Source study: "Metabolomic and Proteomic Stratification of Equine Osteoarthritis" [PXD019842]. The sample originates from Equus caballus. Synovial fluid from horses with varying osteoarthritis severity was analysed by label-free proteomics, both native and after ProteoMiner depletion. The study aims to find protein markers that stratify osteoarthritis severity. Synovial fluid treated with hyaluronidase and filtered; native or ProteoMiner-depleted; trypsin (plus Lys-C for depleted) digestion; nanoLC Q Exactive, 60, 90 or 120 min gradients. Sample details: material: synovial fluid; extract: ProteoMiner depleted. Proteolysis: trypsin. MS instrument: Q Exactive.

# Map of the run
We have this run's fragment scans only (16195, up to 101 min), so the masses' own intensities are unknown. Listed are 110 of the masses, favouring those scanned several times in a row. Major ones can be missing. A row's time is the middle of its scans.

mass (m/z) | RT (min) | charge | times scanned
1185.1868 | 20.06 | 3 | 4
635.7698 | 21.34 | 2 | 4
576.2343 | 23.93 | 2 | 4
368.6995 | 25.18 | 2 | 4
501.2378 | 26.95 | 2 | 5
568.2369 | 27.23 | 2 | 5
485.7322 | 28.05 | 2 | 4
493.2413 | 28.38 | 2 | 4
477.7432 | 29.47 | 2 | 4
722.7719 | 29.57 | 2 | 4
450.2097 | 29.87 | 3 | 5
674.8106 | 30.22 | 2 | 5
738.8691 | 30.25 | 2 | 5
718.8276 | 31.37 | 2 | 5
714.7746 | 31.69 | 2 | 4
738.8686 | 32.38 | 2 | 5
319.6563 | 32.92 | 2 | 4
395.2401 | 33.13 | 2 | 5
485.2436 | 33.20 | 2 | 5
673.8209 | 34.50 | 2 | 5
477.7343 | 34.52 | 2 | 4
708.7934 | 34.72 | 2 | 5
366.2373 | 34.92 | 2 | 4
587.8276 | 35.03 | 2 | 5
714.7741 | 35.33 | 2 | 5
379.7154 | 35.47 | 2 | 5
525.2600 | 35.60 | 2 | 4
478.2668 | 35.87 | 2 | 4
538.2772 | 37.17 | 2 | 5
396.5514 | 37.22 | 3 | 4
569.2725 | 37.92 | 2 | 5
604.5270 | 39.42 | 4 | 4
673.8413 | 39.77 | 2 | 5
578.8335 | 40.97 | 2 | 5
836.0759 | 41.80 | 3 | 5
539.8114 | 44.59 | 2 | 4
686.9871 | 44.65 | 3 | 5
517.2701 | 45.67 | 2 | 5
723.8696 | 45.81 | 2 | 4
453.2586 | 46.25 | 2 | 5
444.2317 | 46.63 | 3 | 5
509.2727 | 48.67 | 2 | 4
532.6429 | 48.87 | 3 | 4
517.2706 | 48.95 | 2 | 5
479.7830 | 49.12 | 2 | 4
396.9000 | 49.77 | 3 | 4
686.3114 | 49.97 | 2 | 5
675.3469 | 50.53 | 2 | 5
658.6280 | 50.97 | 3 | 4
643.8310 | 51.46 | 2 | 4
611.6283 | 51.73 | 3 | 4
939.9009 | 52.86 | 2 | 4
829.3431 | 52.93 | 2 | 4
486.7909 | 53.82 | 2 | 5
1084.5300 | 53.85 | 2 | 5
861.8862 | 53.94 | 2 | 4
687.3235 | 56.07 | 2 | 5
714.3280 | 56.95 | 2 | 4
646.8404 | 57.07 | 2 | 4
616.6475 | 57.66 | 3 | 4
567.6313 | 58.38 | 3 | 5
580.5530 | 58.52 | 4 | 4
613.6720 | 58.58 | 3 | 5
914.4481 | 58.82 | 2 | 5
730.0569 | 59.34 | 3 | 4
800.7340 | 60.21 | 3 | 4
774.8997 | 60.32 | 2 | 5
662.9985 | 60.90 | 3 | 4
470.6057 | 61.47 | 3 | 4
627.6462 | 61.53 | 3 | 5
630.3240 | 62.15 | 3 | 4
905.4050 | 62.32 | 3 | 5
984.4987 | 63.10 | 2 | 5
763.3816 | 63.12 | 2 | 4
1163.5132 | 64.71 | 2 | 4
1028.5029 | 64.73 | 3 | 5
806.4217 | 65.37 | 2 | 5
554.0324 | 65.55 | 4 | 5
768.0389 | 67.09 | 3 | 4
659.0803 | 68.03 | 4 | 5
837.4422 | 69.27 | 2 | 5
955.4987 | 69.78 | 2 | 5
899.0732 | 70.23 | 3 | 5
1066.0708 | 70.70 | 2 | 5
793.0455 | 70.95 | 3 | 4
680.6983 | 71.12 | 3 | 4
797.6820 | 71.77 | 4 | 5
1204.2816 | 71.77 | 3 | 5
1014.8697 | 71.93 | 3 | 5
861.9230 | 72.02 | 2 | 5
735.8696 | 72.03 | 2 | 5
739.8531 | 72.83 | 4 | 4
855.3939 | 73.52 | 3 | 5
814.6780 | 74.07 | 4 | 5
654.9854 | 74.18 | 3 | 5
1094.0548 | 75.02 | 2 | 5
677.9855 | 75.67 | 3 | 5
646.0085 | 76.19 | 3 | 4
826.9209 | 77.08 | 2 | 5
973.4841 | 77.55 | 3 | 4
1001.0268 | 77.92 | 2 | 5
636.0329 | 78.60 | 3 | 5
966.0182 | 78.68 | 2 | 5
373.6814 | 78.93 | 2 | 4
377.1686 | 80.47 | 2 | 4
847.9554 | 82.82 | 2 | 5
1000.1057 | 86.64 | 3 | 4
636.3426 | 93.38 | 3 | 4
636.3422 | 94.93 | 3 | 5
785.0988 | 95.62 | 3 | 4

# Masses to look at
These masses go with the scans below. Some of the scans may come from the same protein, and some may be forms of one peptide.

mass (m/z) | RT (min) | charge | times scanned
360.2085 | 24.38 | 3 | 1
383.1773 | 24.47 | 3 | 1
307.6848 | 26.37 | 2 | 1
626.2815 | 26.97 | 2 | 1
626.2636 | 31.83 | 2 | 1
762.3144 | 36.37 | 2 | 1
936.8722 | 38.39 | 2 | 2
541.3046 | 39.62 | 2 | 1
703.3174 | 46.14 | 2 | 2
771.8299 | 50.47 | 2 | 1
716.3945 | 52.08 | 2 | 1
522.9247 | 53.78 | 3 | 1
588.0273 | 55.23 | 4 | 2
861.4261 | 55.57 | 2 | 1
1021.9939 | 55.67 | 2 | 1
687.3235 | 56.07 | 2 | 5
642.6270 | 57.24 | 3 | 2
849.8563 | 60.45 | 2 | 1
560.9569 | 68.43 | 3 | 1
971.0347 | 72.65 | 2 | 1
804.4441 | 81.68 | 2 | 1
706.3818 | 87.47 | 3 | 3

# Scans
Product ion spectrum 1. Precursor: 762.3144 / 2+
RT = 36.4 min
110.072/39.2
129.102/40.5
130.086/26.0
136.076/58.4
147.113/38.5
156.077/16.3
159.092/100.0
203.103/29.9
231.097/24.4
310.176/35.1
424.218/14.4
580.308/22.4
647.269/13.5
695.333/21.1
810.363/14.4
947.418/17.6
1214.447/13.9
Best hit: TEWC[Carbamidomethyl]HDN[Deamidated]GVNYK
Probability: 98%
Protein: a variant or close relative of Fibronectin (FN1, Q28377)
Peak assignments: 159.092 -> immonium W, 136.076 -> immonium Y, 129.102 -> y1-H2O, 110.072 -> immonium H, 147.113 -> y1, 310.176 -> y2, 203.103 -> a2, 130.086 -> y1-NH3, 231.097 -> b2, 580.308 -> y5, 695.333 -> y6, 947.418 -> y8, 424.218 -> y3, 810.363 -> y7, 1214.447 -> b10, 647.269 -> y10++

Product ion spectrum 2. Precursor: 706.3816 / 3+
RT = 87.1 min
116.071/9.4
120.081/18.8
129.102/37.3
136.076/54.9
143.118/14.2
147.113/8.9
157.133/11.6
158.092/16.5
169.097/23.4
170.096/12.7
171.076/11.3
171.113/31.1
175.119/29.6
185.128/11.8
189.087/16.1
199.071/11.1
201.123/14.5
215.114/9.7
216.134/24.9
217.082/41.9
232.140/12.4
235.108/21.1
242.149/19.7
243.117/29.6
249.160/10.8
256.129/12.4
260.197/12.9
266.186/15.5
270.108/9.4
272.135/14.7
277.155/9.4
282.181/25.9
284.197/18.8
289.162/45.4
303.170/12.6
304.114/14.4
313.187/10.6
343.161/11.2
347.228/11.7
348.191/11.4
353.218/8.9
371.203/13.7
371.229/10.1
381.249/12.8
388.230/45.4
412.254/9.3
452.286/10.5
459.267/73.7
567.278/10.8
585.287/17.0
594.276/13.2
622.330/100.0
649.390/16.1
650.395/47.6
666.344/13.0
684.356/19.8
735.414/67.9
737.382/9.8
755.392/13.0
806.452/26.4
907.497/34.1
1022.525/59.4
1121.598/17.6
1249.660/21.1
Best hit: TDSPALVALGAVDTALYAVGGR
Probability: 99%
Protein: C4a anaphylatoxin (LOC100059239, A0A9L0R7H5)
Peak assignments: 622.330 -> y6, 459.267 -> y5, 735.414 -> y7, 1022.525 -> y10, 136.076 -> immonium Y, 388.230 -> y4, 289.162 -> y3, 217.082 -> b2, 907.497 -> y9, 171.113 -> internal VA, 175.119 -> y1, 806.452 -> y8, 282.181 -> internal PAL, 169.097 -> internal PA, 235.108 -> internal YA, 1249.660 -> y13, 684.356 -> b7, 242.149 -> internal ALG, 284.197 -> internal ALV, 1121.598 -> y11, 585.287 -> b6, 158.092 -> y1-NH3, 189.087 -> a2, 272.135 -> y3-NH3, 304.114 -> b3, 143.118 -> internal VA-CO, 371.203 -> y4-NH3, 666.344 -> b7-H2O, 755.392 -> b8, 381.249 -> internal PALV, 232.140 -> y2, 256.129 -> internal SPA, 185.128 -> internal AL, 157.133 -> internal AL-CO, 348.191 -> internal ALY, 343.161 -> internal GAVD, 199.071 -> b2-H2O, 567.278 -> b6-H2O, 249.160 -> internal LY-CO, 313.187 -> internal ALGA, 452.286 -> internal PALVA, 737.382 -> b8-H2O, 215.114 -> y2-NH3, 277.155 -> internal LY

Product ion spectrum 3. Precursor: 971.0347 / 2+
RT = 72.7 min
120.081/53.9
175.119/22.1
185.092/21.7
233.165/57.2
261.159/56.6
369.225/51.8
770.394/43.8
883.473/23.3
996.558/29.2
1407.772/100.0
Best hit: FLATTPNSLLISWQPPR
Probability: 90%
Protein: Fibronectin (FN1, Q28377)
Peak assignments: 1407.772 -> y12, 233.165 -> a2, 261.159 -> b2, 120.081 -> immonium F, 369.225 -> y3, 770.394 -> y6, 996.558 -> y8, 883.473 -> y7, 175.119 -> y1

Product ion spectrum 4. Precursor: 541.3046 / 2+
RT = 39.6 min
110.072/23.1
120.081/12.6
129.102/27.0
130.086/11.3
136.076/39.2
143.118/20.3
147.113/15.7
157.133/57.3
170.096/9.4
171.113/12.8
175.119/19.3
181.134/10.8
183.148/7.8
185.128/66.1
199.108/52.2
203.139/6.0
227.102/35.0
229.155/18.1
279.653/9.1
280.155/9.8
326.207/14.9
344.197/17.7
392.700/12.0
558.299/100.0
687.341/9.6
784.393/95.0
Best hit: ALIPEPSAQR
Probability: 99%
Protein: Apolipoprotein B (APOB, A0A3Q2HRX3)
Peak assignments: 558.299 -> y5, 784.393 -> y7, 185.128 -> b2, 157.133 -> a2, 199.108 -> internal PE-CO, 227.102 -> internal PE, 175.119 -> y1, 392.700 -> y7++, 687.341 -> y6, 279.653 -> y5++

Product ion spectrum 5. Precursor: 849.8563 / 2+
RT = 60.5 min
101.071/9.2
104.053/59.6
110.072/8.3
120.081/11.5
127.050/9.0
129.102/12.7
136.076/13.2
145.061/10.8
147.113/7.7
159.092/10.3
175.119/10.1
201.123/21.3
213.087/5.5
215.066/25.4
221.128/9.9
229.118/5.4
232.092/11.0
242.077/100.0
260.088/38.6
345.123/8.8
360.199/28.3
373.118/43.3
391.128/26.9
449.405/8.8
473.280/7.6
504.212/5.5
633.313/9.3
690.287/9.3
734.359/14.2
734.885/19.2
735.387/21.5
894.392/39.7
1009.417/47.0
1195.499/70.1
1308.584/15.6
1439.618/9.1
Best hit: [Carbamidomethyl]-DSMIWDC[Carbamidomethyl]TC[Carbamidomethyl]IGAGR
Probability: 70%
Competing matches: D[Carbamidomethyl]SMIWDC[Carbamidomethyl]TC[Carbamidomethyl]IGAGR (prob. 5%)
Protein: Fibronectin (FN1, Q28377), if the peptide is right
Peak assignments (top candidate): 242.077 -> b2-H2O, 1195.499 -> y10, 104.053 -> immonium M, 1009.417 -> y9, 373.118 -> b3-H2O, 894.392 -> y8, 260.088 -> b2, 360.199 -> y4, 391.128 -> b3, 1308.584 -> y11, 734.359 -> y7, 232.092 -> a2, 145.061 -> a1, 159.092 -> immonium W, 175.119 -> y1, 633.313 -> y6, 690.287 -> b5, 1439.618 -> y12, 473.280 -> y5, 504.212 -> b4

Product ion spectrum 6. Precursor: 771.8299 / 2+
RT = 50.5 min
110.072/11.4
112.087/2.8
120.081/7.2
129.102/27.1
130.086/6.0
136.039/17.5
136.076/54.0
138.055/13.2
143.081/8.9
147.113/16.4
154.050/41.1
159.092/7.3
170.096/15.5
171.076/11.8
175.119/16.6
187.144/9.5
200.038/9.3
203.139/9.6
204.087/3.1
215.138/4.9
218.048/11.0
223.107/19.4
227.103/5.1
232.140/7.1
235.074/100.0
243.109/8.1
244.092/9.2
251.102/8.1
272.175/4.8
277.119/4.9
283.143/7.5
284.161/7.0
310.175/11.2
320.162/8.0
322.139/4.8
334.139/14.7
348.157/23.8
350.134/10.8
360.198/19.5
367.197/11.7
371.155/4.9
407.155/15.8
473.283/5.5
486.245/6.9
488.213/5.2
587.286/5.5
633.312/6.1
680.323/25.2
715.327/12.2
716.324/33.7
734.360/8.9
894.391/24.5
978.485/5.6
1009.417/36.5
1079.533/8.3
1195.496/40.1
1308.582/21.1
Best hit: SM[Oxidation]IWDC[Carbamidomethyl]TC[Carbamidomethyl]IGAGR
Probability: 99%
Protein: Fibronectin (FN1, Q28377)
Peak assignments: 235.074 -> b2, 1195.496 -> y10, 1009.417 -> y9, 894.391 -> y8, 348.157 -> b3, 1308.582 -> y11, 360.198 -> y4, 175.119 -> y1, 171.076 -> b2-CH4SO, 734.360 -> y7, 320.162 -> a3, 159.092 -> immonium W, 232.140 -> y2, 284.161 -> b3-CH4SO, 633.312 -> y6, 473.283 -> y5, 112.087 -> immonium R-NH3

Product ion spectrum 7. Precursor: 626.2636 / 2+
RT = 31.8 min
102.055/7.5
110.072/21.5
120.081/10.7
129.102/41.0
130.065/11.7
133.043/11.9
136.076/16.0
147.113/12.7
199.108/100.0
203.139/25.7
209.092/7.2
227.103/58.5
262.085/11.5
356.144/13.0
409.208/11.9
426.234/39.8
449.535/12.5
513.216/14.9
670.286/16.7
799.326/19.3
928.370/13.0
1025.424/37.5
Best hit: PEPEETC[Carbamidomethyl]FDK
Probability: 99%
Protein: Fibronectin (FN1, Q28377)
Peak assignments: 199.108 -> a2, 227.103 -> b2, 129.102 -> y1-H2O, 1025.424 -> y8, 799.326 -> y6, 670.286 -> y5, 513.216 -> y8++, 928.370 -> y7, 356.144 -> internal EPE, 147.113 -> y1, 409.208 -> y3, 133.043 -> immonium C(cam), 262.085 -> internal TC[Carbamidomethyl], 120.081 -> immonium F, 102.055 -> immonium E, 209.092 -> b2-H2O

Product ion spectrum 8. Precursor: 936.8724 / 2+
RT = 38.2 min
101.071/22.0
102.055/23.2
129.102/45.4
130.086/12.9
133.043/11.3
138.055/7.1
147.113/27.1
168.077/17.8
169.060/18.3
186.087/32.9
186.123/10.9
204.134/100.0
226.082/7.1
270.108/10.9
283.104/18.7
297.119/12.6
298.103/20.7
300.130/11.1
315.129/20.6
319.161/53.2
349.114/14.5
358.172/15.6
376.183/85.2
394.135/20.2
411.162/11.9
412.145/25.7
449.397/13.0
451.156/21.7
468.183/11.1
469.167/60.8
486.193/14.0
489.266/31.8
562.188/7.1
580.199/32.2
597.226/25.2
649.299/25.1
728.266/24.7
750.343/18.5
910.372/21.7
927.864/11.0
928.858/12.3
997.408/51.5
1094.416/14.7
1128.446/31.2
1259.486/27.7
Best hit: QGENGQMMSC[Carbamidomethyl]TC[Carbamidomethyl]LGN[Deamidated]GK
Probability: 99%
Protein: Fibronectin (FN1, Q28377)
Peak assignments: 204.134 -> y2, 376.183 -> y4, 469.167 -> b5-NH3, 319.161 -> y3, 997.408 -> y9, 129.102 -> y1-H2O, 186.087 -> b2, 489.266 -> y5, 1128.446 -> y10, 1259.486 -> y11, 147.113 -> y1, 412.145 -> b4-NH3, 597.226 -> b6-NH3, 649.299 -> y6, 728.266 -> b7-NH3, 102.055 -> immonium E, 101.071 -> a1, 910.372 -> y8, 298.103 -> b3-NH3, 315.129 -> b3, 750.343 -> y7, 169.060 -> b2-NH3, 168.077 -> b2-H2O, 358.172 -> y4-H2O, 349.114 -> internal SC[Carbamidomethyl]T, 486.193 -> b5, 130.086 -> y1-NH3, 297.119 -> b3-H2O, 411.162 -> b4-H2O, 133.043 -> immonium C(cam), 300.130 -> internal NGQ, 468.183 -> b5-H2O, 927.864 -> prec-H2O++, 186.123 -> y2-H2O

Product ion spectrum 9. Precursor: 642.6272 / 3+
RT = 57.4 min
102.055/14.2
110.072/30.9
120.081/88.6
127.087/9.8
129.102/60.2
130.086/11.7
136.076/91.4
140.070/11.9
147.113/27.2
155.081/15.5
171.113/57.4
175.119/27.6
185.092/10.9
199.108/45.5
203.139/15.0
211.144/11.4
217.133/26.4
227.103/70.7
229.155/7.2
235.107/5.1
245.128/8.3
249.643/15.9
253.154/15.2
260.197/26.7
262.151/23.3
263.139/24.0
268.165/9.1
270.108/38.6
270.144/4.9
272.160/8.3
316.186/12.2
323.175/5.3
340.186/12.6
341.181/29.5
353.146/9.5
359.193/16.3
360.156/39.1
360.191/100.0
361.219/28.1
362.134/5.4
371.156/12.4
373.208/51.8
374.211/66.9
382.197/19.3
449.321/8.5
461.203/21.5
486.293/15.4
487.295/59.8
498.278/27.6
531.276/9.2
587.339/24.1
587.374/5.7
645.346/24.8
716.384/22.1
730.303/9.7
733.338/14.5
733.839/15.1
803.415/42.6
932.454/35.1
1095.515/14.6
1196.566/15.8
Best hit: TPFDPGDTYESAFHVSR
Probability: 99%
Protein: Serpin family A member 3 (SERPINA3, F6ZLR1)
Peak assignments: 136.076 -> immonium Y, 120.081 -> immonium F, 171.113 -> a2, 199.108 -> b2, 803.415 -> y7, 360.156 -> internal PFD, 270.108 -> internal DPG, 932.454 -> y8, 110.072 -> immonium H, 361.219 -> y3, 498.278 -> y4, 175.119 -> y1, 217.133 -> internal PF-CO, 645.346 -> y5, 262.151 -> y2, 716.384 -> y6, 461.203 -> b4, 249.643 -> y4++, 1196.566 -> y10, 155.081 -> internal PG, 733.839 -> y13++ isotope, 1095.515 -> y9, 733.338 -> y13++, 102.055 -> immonium E, 371.156 -> internal PGDT, 127.087 -> internal PG-CO, 730.303 -> b7, 245.128 -> internal PF, 323.175 -> y5++

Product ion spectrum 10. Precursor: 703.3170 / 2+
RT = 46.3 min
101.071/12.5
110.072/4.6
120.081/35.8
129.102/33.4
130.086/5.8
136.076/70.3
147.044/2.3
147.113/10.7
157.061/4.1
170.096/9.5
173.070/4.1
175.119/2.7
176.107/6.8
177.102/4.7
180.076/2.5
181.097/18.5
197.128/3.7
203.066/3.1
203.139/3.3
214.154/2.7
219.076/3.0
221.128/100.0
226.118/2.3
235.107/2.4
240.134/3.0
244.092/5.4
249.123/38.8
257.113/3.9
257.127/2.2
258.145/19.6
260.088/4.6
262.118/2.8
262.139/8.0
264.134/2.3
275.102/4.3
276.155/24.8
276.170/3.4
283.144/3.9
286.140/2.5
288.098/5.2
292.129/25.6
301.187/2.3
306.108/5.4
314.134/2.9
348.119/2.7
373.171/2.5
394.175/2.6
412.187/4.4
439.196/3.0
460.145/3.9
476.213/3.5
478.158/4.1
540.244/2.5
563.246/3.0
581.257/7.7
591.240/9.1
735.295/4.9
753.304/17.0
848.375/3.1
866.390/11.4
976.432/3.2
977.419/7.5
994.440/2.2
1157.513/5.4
Best hit: TFYQIGDSW[Dioxidation]EK
Probability: 90%
Protein: Fibronectin (FN1, Q28377)
Peak assignments: 221.128 -> a2, 136.076 -> immonium Y, 249.123 -> b2, 120.081 -> immonium F, 129.102 -> y1-H2O, 292.129 -> internal YQ, 276.155 -> y2, 258.145 -> y2-H2O, 753.304 -> y6, 101.071 -> immonium Q, 866.390 -> y7, 147.113 -> y1, 581.257 -> y4, 977.419 -> y8-NH3, 130.086 -> y1-NH3, 306.108 -> internal SW[Dioxidation], 1157.513 -> y9, 288.098 -> internal SW[Dioxidation]-H2O, 735.295 -> y6-H2O, 260.088 -> internal GDS, 412.187 -> b3, 478.158 -> internal GDSW[Dioxidation], 476.213 -> y3-H2O, 976.432 -> y8-H2O, 203.066 -> internal DS, 848.375 -> y7-H2O, 439.196 -> internal FYQ, 563.246 -> y4-H2O, 348.119 -> internal W[Dioxidation]E, 394.175 -> b3-H2O, 540.244 -> b4, 373.171 -> internal IGDS, 286.140 -> internal IGD, 264.134 -> internal YQ-CO, 994.440 -> y8

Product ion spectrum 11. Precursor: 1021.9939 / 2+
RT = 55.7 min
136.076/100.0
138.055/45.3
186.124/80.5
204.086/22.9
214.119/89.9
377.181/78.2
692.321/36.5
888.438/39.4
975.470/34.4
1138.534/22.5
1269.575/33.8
Best hit: NVYINGIMYSPVSNTNEK
Probability: 90%
Protein: Alpha-2-macroglobulin (A2M, F6RI47)
Peak assignments: 136.076 -> immonium Y, 214.119 -> b2, 186.124 -> a2, 377.181 -> b3, 888.438 -> y8, 692.321 -> y6, 975.470 -> y9, 1269.575 -> y11, 1138.534 -> y10

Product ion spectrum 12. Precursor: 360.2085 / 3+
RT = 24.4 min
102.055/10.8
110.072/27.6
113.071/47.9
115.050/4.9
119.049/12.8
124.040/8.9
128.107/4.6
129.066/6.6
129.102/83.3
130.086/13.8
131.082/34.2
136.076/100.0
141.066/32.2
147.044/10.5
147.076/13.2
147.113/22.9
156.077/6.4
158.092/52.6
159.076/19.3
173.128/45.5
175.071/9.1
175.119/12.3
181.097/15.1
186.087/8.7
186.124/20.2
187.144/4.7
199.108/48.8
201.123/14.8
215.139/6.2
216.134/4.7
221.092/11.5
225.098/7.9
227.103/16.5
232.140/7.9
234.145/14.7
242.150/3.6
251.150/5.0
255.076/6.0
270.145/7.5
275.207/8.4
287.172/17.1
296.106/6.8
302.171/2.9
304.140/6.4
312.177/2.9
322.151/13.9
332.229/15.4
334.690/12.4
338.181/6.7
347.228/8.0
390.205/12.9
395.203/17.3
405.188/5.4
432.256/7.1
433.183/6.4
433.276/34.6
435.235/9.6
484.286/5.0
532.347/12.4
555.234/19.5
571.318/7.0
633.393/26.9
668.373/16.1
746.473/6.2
Best hit: GTSSITVTGKK
Probability: 99%
Protein: Plasminogen (PLG, A0A9L0SQ87)
Peak assignments: 129.102 -> y1-H2O, 433.276 -> y4, 131.082 -> a2, 141.066 -> b2-H2O, 633.393 -> y6, 147.113 -> y1, 159.076 -> b2, 287.172 -> internal TGK, 332.229 -> y3, 130.086 -> y1-NH3, 532.347 -> y5, 275.207 -> y2, 746.473 -> y7, 302.171 -> internal SIT

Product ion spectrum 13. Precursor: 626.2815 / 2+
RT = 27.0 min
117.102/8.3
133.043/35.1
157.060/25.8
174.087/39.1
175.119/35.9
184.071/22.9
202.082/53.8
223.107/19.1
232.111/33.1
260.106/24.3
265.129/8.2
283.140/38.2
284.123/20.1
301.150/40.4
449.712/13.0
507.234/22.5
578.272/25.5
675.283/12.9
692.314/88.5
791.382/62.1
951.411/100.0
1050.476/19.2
Best hit: NSVC[Carbamidomethyl]VNAATC[Carbamidomethyl]R
Probability: 99%
Protein: Adhesion G protein-coupled receptor E5 (ADGRE5, F6T9B3)
Peak assignments: 951.411 -> y8, 692.314 -> y6, 791.382 -> y7, 202.082 -> b2, 301.150 -> b3, 174.087 -> a2, 283.140 -> b3-H2O, 175.119 -> y1, 133.043 -> immonium C(cam), 232.111 -> internal VC[Carbamidomethyl]-CO, 578.272 -> y5, 260.106 -> internal VC[Carbamidomethyl], 184.071 -> b2-H2O, 507.234 -> y4, 284.123 -> b3-NH3, 1050.476 -> y9, 675.283 -> y6-NH3

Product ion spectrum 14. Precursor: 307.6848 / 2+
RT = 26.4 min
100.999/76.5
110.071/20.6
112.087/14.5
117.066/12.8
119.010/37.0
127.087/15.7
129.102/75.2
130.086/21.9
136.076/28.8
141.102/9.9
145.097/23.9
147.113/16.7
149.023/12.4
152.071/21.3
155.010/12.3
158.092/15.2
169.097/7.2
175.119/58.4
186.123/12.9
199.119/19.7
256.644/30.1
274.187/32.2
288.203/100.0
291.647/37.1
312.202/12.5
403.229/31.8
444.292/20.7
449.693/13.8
Best hit: not identified

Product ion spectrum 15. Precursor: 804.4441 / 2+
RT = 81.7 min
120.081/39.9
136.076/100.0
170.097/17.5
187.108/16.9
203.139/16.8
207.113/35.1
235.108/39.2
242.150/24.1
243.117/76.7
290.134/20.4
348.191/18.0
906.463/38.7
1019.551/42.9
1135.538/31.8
Best hit: AYLQILGEELGFVR
Probability: 90%
Protein: Apolipoprotein B (APOB, A0A3Q2HRX3)
Peak assignments: 136.076 -> immonium Y, 1019.551 -> y9, 120.081 -> immonium F, 235.108 -> b2, 906.463 -> y8, 207.113 -> a2, 242.150 -> internal LQ, 348.191 -> b3

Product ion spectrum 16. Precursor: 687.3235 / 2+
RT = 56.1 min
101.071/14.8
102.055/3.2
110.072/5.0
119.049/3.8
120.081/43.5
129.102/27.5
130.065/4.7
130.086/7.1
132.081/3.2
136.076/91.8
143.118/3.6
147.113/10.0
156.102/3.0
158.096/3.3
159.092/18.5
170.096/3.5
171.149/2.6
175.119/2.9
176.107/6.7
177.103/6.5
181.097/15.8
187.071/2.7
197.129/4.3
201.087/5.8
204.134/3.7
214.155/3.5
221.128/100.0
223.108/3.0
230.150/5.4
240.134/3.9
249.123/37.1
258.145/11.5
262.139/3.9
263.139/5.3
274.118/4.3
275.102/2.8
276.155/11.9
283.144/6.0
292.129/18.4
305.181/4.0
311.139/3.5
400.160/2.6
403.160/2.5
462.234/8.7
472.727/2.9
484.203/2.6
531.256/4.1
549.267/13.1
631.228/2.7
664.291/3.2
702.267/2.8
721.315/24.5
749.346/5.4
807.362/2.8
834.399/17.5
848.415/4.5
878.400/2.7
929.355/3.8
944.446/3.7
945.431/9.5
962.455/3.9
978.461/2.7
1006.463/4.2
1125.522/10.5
Against scan 10, the neutral mass is about 31.99 Da lighter. Shared peaks include scan 10's b2, y1 and y2. Moved by the same mass: that scan's y4 to 549.267, y6 to 721.315, y7 to 834.399, y8 to 962.455, y9 to 1125.522.
Best hit: TFYQIGDSWEK
Probability: 99%
Protein: Fibronectin (FN1, Q28377)
Peak assignments: 221.128 -> a2, 136.076 -> immonium Y, 120.081 -> immonium F, 249.123 -> b2, 129.102 -> y1-H2O, 721.315 -> y6, 159.092 -> immonium W, 292.129 -> internal YQ, 834.399 -> y7, 101.071 -> immonium Q, 549.267 -> y4, 276.155 -> y2, 258.145 -> y2-H2O, 1125.522 -> y9, 147.113 -> y1, 945.431 -> y8-NH3, 462.234 -> y3, 130.086 -> y1-NH3, 283.144 -> internal FY-CO, 274.118 -> internal SW, 531.256 -> y4-H2O, 962.455 -> y8, 944.446 -> y8-H2O, 311.139 -> internal FY, 664.291 -> y5, 102.055 -> immonium E, 472.727 -> y8-H2O++, 807.362 -> b7-H2O, 403.160 -> internal SWE

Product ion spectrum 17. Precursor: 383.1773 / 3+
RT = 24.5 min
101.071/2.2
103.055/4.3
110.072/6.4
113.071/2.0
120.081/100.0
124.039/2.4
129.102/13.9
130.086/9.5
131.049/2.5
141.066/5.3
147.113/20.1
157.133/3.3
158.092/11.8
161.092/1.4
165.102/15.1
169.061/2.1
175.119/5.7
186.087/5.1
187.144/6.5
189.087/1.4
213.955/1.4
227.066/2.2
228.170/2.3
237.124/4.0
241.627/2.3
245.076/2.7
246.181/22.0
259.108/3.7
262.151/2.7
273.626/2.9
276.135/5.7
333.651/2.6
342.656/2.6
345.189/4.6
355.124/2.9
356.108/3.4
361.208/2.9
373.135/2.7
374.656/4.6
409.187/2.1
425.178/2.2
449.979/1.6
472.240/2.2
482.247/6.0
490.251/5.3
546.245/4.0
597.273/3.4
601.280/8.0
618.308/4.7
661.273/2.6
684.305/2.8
Best hit: NAITSN[Deamidated]HM[Oxidation]SR
Probability: 99%
Protein: Complement factor H (CFH, F6ZQ77)
Peak assignments: 158.092 -> a2, 110.072 -> immonium H, 482.247 -> y4-CH4SO, 175.119 -> y1, 186.087 -> b2, 345.189 -> y3-CH4SO, 374.656 -> y6++, 546.245 -> y4, 597.273 -> y5-CH4SO, 273.626 -> y4++, 684.305 -> y6-CH4SO, 262.151 -> y2, 342.656 -> y6-CH4SO++, 661.273 -> y5, 241.627 -> y4-CH4SO++, 425.178 -> y7++, 169.061 -> b2-NH3, 409.187 -> y3

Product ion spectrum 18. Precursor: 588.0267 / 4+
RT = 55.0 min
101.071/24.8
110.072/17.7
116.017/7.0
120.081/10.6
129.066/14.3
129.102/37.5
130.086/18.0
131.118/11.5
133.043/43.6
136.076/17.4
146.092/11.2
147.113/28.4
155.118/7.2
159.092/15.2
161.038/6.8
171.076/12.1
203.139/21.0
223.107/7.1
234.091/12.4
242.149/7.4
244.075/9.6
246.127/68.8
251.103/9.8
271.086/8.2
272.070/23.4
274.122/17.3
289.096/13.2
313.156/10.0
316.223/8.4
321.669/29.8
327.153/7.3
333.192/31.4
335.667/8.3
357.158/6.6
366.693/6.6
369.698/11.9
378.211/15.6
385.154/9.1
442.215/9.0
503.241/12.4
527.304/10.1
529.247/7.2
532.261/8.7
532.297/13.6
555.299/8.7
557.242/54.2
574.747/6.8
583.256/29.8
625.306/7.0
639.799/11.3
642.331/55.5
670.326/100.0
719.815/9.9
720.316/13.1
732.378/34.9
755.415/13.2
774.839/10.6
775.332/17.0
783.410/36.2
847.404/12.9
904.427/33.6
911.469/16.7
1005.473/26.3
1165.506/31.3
Best hit: DNRGNLLQC[Carbamidomethyl]IC[Carbamidomethyl]TGN[Deamidated]GRGEWK
Probability: 99%
Protein: Fibronectin (FN1, Q28377)
Peak assignments: 670.326 -> b6, 246.127 -> internal C[Carbamidomethyl]I-CO, 642.331 -> a6, 557.242 -> b5, 133.043 -> immonium C(cam), 129.102 -> y1-H2O, 783.410 -> b7, 732.378 -> y6, 904.427 -> y8, 333.192 -> y2, 1165.506 -> y10, 583.256 -> y10++, 147.113 -> y1, 1005.473 -> y9, 101.071 -> immonium Q, 130.086 -> y1-NH3, 274.122 -> internal C[Carbamidomethyl]I, 775.332 -> y13-NH3++, 911.469 -> b8, 159.092 -> immonium W, 289.096 -> internal QC[Carbamidomethyl], 755.415 -> a7, 720.316 -> y12++ isotope, 847.404 -> y7, 503.241 -> y9++, 639.799 -> y11++, 774.839 -> y13-H2O++, 719.815 -> y12++, 442.215 -> internal NRGN, 335.667 -> b6++, 242.149 -> internal LQ, 327.153 -> b6-NH3++, 529.247 -> a5, 223.107 -> y3-NH3++, 574.747 -> y10-NH3++, 366.693 -> y6++

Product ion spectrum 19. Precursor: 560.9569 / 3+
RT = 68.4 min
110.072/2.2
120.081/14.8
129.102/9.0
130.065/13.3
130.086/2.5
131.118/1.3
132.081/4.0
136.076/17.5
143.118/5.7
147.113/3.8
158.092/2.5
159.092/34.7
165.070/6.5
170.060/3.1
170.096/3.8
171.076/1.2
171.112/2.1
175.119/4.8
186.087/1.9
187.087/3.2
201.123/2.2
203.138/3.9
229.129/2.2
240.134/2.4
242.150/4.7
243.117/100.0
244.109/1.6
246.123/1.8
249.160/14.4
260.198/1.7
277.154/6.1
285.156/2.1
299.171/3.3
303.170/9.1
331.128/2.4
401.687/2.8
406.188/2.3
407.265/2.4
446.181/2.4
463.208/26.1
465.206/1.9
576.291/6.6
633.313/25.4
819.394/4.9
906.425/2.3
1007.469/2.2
Best hit: YILQGVTSWGLGC[Carbamidomethyl]AR
Probability: 99%
Protein: Plasminogen (PLG, A0A9L0SQ87)
Peak assignments: 159.092 -> immonium W, 463.208 -> y4, 633.313 -> y6, 136.076 -> immonium Y, 249.160 -> a2, 576.291 -> y5, 277.154 -> b2, 143.118 -> internal GL-CO, 819.394 -> y7, 175.119 -> y1, 242.150 -> internal LQ, 299.171 -> internal LQG, 401.687 -> y7-NH3++, 158.092 -> y1-NH3, 446.181 -> y4-NH3, 906.425 -> y8, 406.188 -> y3, 201.123 -> internal VT, 229.129 -> y2-NH3, 1007.469 -> y9, 285.156 -> internal QGV, 171.112 -> internal GL, 186.087 -> internal QG, 244.109 -> internal WG

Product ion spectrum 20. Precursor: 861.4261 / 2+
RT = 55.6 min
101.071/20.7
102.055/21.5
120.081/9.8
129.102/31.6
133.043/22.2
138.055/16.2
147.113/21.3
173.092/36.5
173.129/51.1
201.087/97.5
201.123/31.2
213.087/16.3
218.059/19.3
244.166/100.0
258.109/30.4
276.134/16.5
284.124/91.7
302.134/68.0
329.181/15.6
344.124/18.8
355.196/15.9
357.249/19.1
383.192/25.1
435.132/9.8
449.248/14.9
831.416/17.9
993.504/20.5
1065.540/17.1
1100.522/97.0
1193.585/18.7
Best hit: AETVQEATFQMELPK
Probability: 99%
Protein: Inter-alpha-trypsin inhibitor heavy chain 4 (ITIH4, A0A3Q2H3F6)
Peak assignments: 244.166 -> y2, 201.087 -> b2, 284.124 -> b3-H2O, 302.134 -> b3, 173.129 -> internal TV-CO, 173.092 -> a2, 129.102 -> y1-H2O, 201.123 -> internal TV, 258.109 -> internal QE, 383.192 -> b4-H2O, 102.055 -> immonium E, 147.113 -> y1, 101.071 -> immonium Q, 993.504 -> y8, 357.249 -> y3, 1193.585 -> y10, 276.134 -> internal FQ, 329.181 -> internal TVQ, 120.081 -> immonium F

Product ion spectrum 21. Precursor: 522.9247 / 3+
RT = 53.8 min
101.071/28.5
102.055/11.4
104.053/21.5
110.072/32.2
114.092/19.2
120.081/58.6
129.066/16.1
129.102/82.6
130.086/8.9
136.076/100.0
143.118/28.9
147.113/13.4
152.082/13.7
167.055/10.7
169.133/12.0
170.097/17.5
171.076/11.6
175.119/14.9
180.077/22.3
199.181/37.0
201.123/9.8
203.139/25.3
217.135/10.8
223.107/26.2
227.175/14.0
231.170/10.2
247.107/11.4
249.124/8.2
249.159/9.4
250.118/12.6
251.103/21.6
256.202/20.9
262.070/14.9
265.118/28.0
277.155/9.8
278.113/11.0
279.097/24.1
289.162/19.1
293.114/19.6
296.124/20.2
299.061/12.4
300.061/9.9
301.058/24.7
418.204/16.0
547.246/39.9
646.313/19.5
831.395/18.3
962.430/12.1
Best hit: GASYLLMGQVEENR
Probability: 99%
Protein: Procollagen C-endopeptidase enhancer (PCOLCE, F6WZ69)
Peak assignments: 136.076 -> immonium Y, 547.246 -> y4, 101.071 -> a2, 265.118 -> y4-H2O++, 104.053 -> immonium M, 646.313 -> y5, 289.162 -> y2, 831.395 -> y7, 129.066 -> b2, 418.204 -> y3, 175.119 -> y1, 962.430 -> y8, 102.055 -> immonium E

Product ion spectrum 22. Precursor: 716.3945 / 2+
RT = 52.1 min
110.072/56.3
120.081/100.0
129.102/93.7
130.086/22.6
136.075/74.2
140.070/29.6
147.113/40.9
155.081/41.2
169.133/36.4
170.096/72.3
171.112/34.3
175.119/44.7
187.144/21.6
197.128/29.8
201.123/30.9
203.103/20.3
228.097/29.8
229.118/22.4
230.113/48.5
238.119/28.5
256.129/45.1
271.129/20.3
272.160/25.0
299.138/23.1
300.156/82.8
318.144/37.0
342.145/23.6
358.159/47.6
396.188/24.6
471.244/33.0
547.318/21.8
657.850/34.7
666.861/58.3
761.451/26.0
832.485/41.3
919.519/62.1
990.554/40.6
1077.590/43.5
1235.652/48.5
Best hit: VPGTSASATLTGLTR
Probability: 99%
Protein: Fibronectin (FN1, Q28377)
Peak assignments: 919.519 -> y9, 666.861 -> y14++, 230.113 -> internal ASA, 1235.652 -> y13, 256.129 -> internal PGT, 175.119 -> y1, 1077.590 -> y11, 832.485 -> y8, 990.554 -> y10, 169.133 -> a2, 657.850 -> y14-H2O++, 197.128 -> b2, 238.119 -> internal PGT-H2O, 761.451 -> y7, 272.160 -> internal LTG, 547.318 -> y5

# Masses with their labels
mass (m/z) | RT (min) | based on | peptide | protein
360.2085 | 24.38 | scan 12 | GTSSITVTGKK | PLG
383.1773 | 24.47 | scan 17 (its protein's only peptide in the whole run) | NAITSN[Deamidated]HM[Oxidation]SR | CFH (rests on one peptide)
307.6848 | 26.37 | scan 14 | unlabelled | -
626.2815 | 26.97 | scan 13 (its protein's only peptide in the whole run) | NSVC[Carbamidomethyl]VNAATC[Carbamidomethyl]R | ADGRE5 (rests on one peptide)
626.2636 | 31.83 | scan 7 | PEPEETC[Carbamidomethyl]FDK | FN1
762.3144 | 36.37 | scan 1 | TEWC[Carbamidomethyl]HDN[Deamidated]GVNYK | a variant or close relative of FN1
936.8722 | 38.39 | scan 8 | QGENGQMMSC[Carbamidomethyl]TC[Carbamidomethyl]LGN[Deamidated]GK | FN1
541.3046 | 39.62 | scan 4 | ALIPEPSAQR | APOB
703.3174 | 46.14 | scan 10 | TFYQIGDSW[Dioxidation]EK | FN1
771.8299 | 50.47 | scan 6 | SM[Oxidation]IWDC[Carbamidomethyl]TC[Carbamidomethyl]IGAGR | FN1
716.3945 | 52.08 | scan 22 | VPGTSASATLTGLTR | FN1
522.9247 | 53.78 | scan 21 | GASYLLMGQVEENR | PCOLCE
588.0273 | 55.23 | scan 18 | DNRGNLLQC[Carbamidomethyl]IC[Carbamidomethyl]TGN[Deamidated]GRGEWK | FN1
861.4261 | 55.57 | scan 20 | AETVQEATFQMELPK | ITIH4
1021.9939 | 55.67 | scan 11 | NVYINGIMYSPVSNTNEK | A2M
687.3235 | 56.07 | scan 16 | TFYQIGDSWEK | FN1
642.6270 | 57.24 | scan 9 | TPFDPGDTYESAFHVSR | SERPINA3
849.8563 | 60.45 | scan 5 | [Carbamidomethyl]-DSMIWDC[Carbamidomethyl]TC[Carbamidomethyl]IGAGR (uncertain) | FN1, if the peptide is right
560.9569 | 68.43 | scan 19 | YILQGVTSWGLGC[Carbamidomethyl]AR | PLG
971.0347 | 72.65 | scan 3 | FLATTPNSLLISWQPPR | FN1
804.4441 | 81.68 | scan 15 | AYLQILGEELGFVR | APOB
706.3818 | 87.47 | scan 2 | TDSPALVALGAVDTALYAVGGR | C4a anaphylatoxin (A0A9L0R7H5)

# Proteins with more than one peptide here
- Scans 1, 3, 6, 7, 8, 10, 16, 18 and 22: 8 peptides of Fibronectin (FN1, Q28377) or of its close relatives. Scan 5 may belong here too.
- Scans 4 and 15: 2 peptides of Apolipoprotein B (APOB, A0A3Q2HRX3). These scans cover residues 411-420 and 770-783 of its 4562 residues.
- Scans 12 and 19: 2 peptides of Plasminogen (PLG, A0A9L0SQ87). These scans cover residues 454-464 and 840-854 of its 878 residues.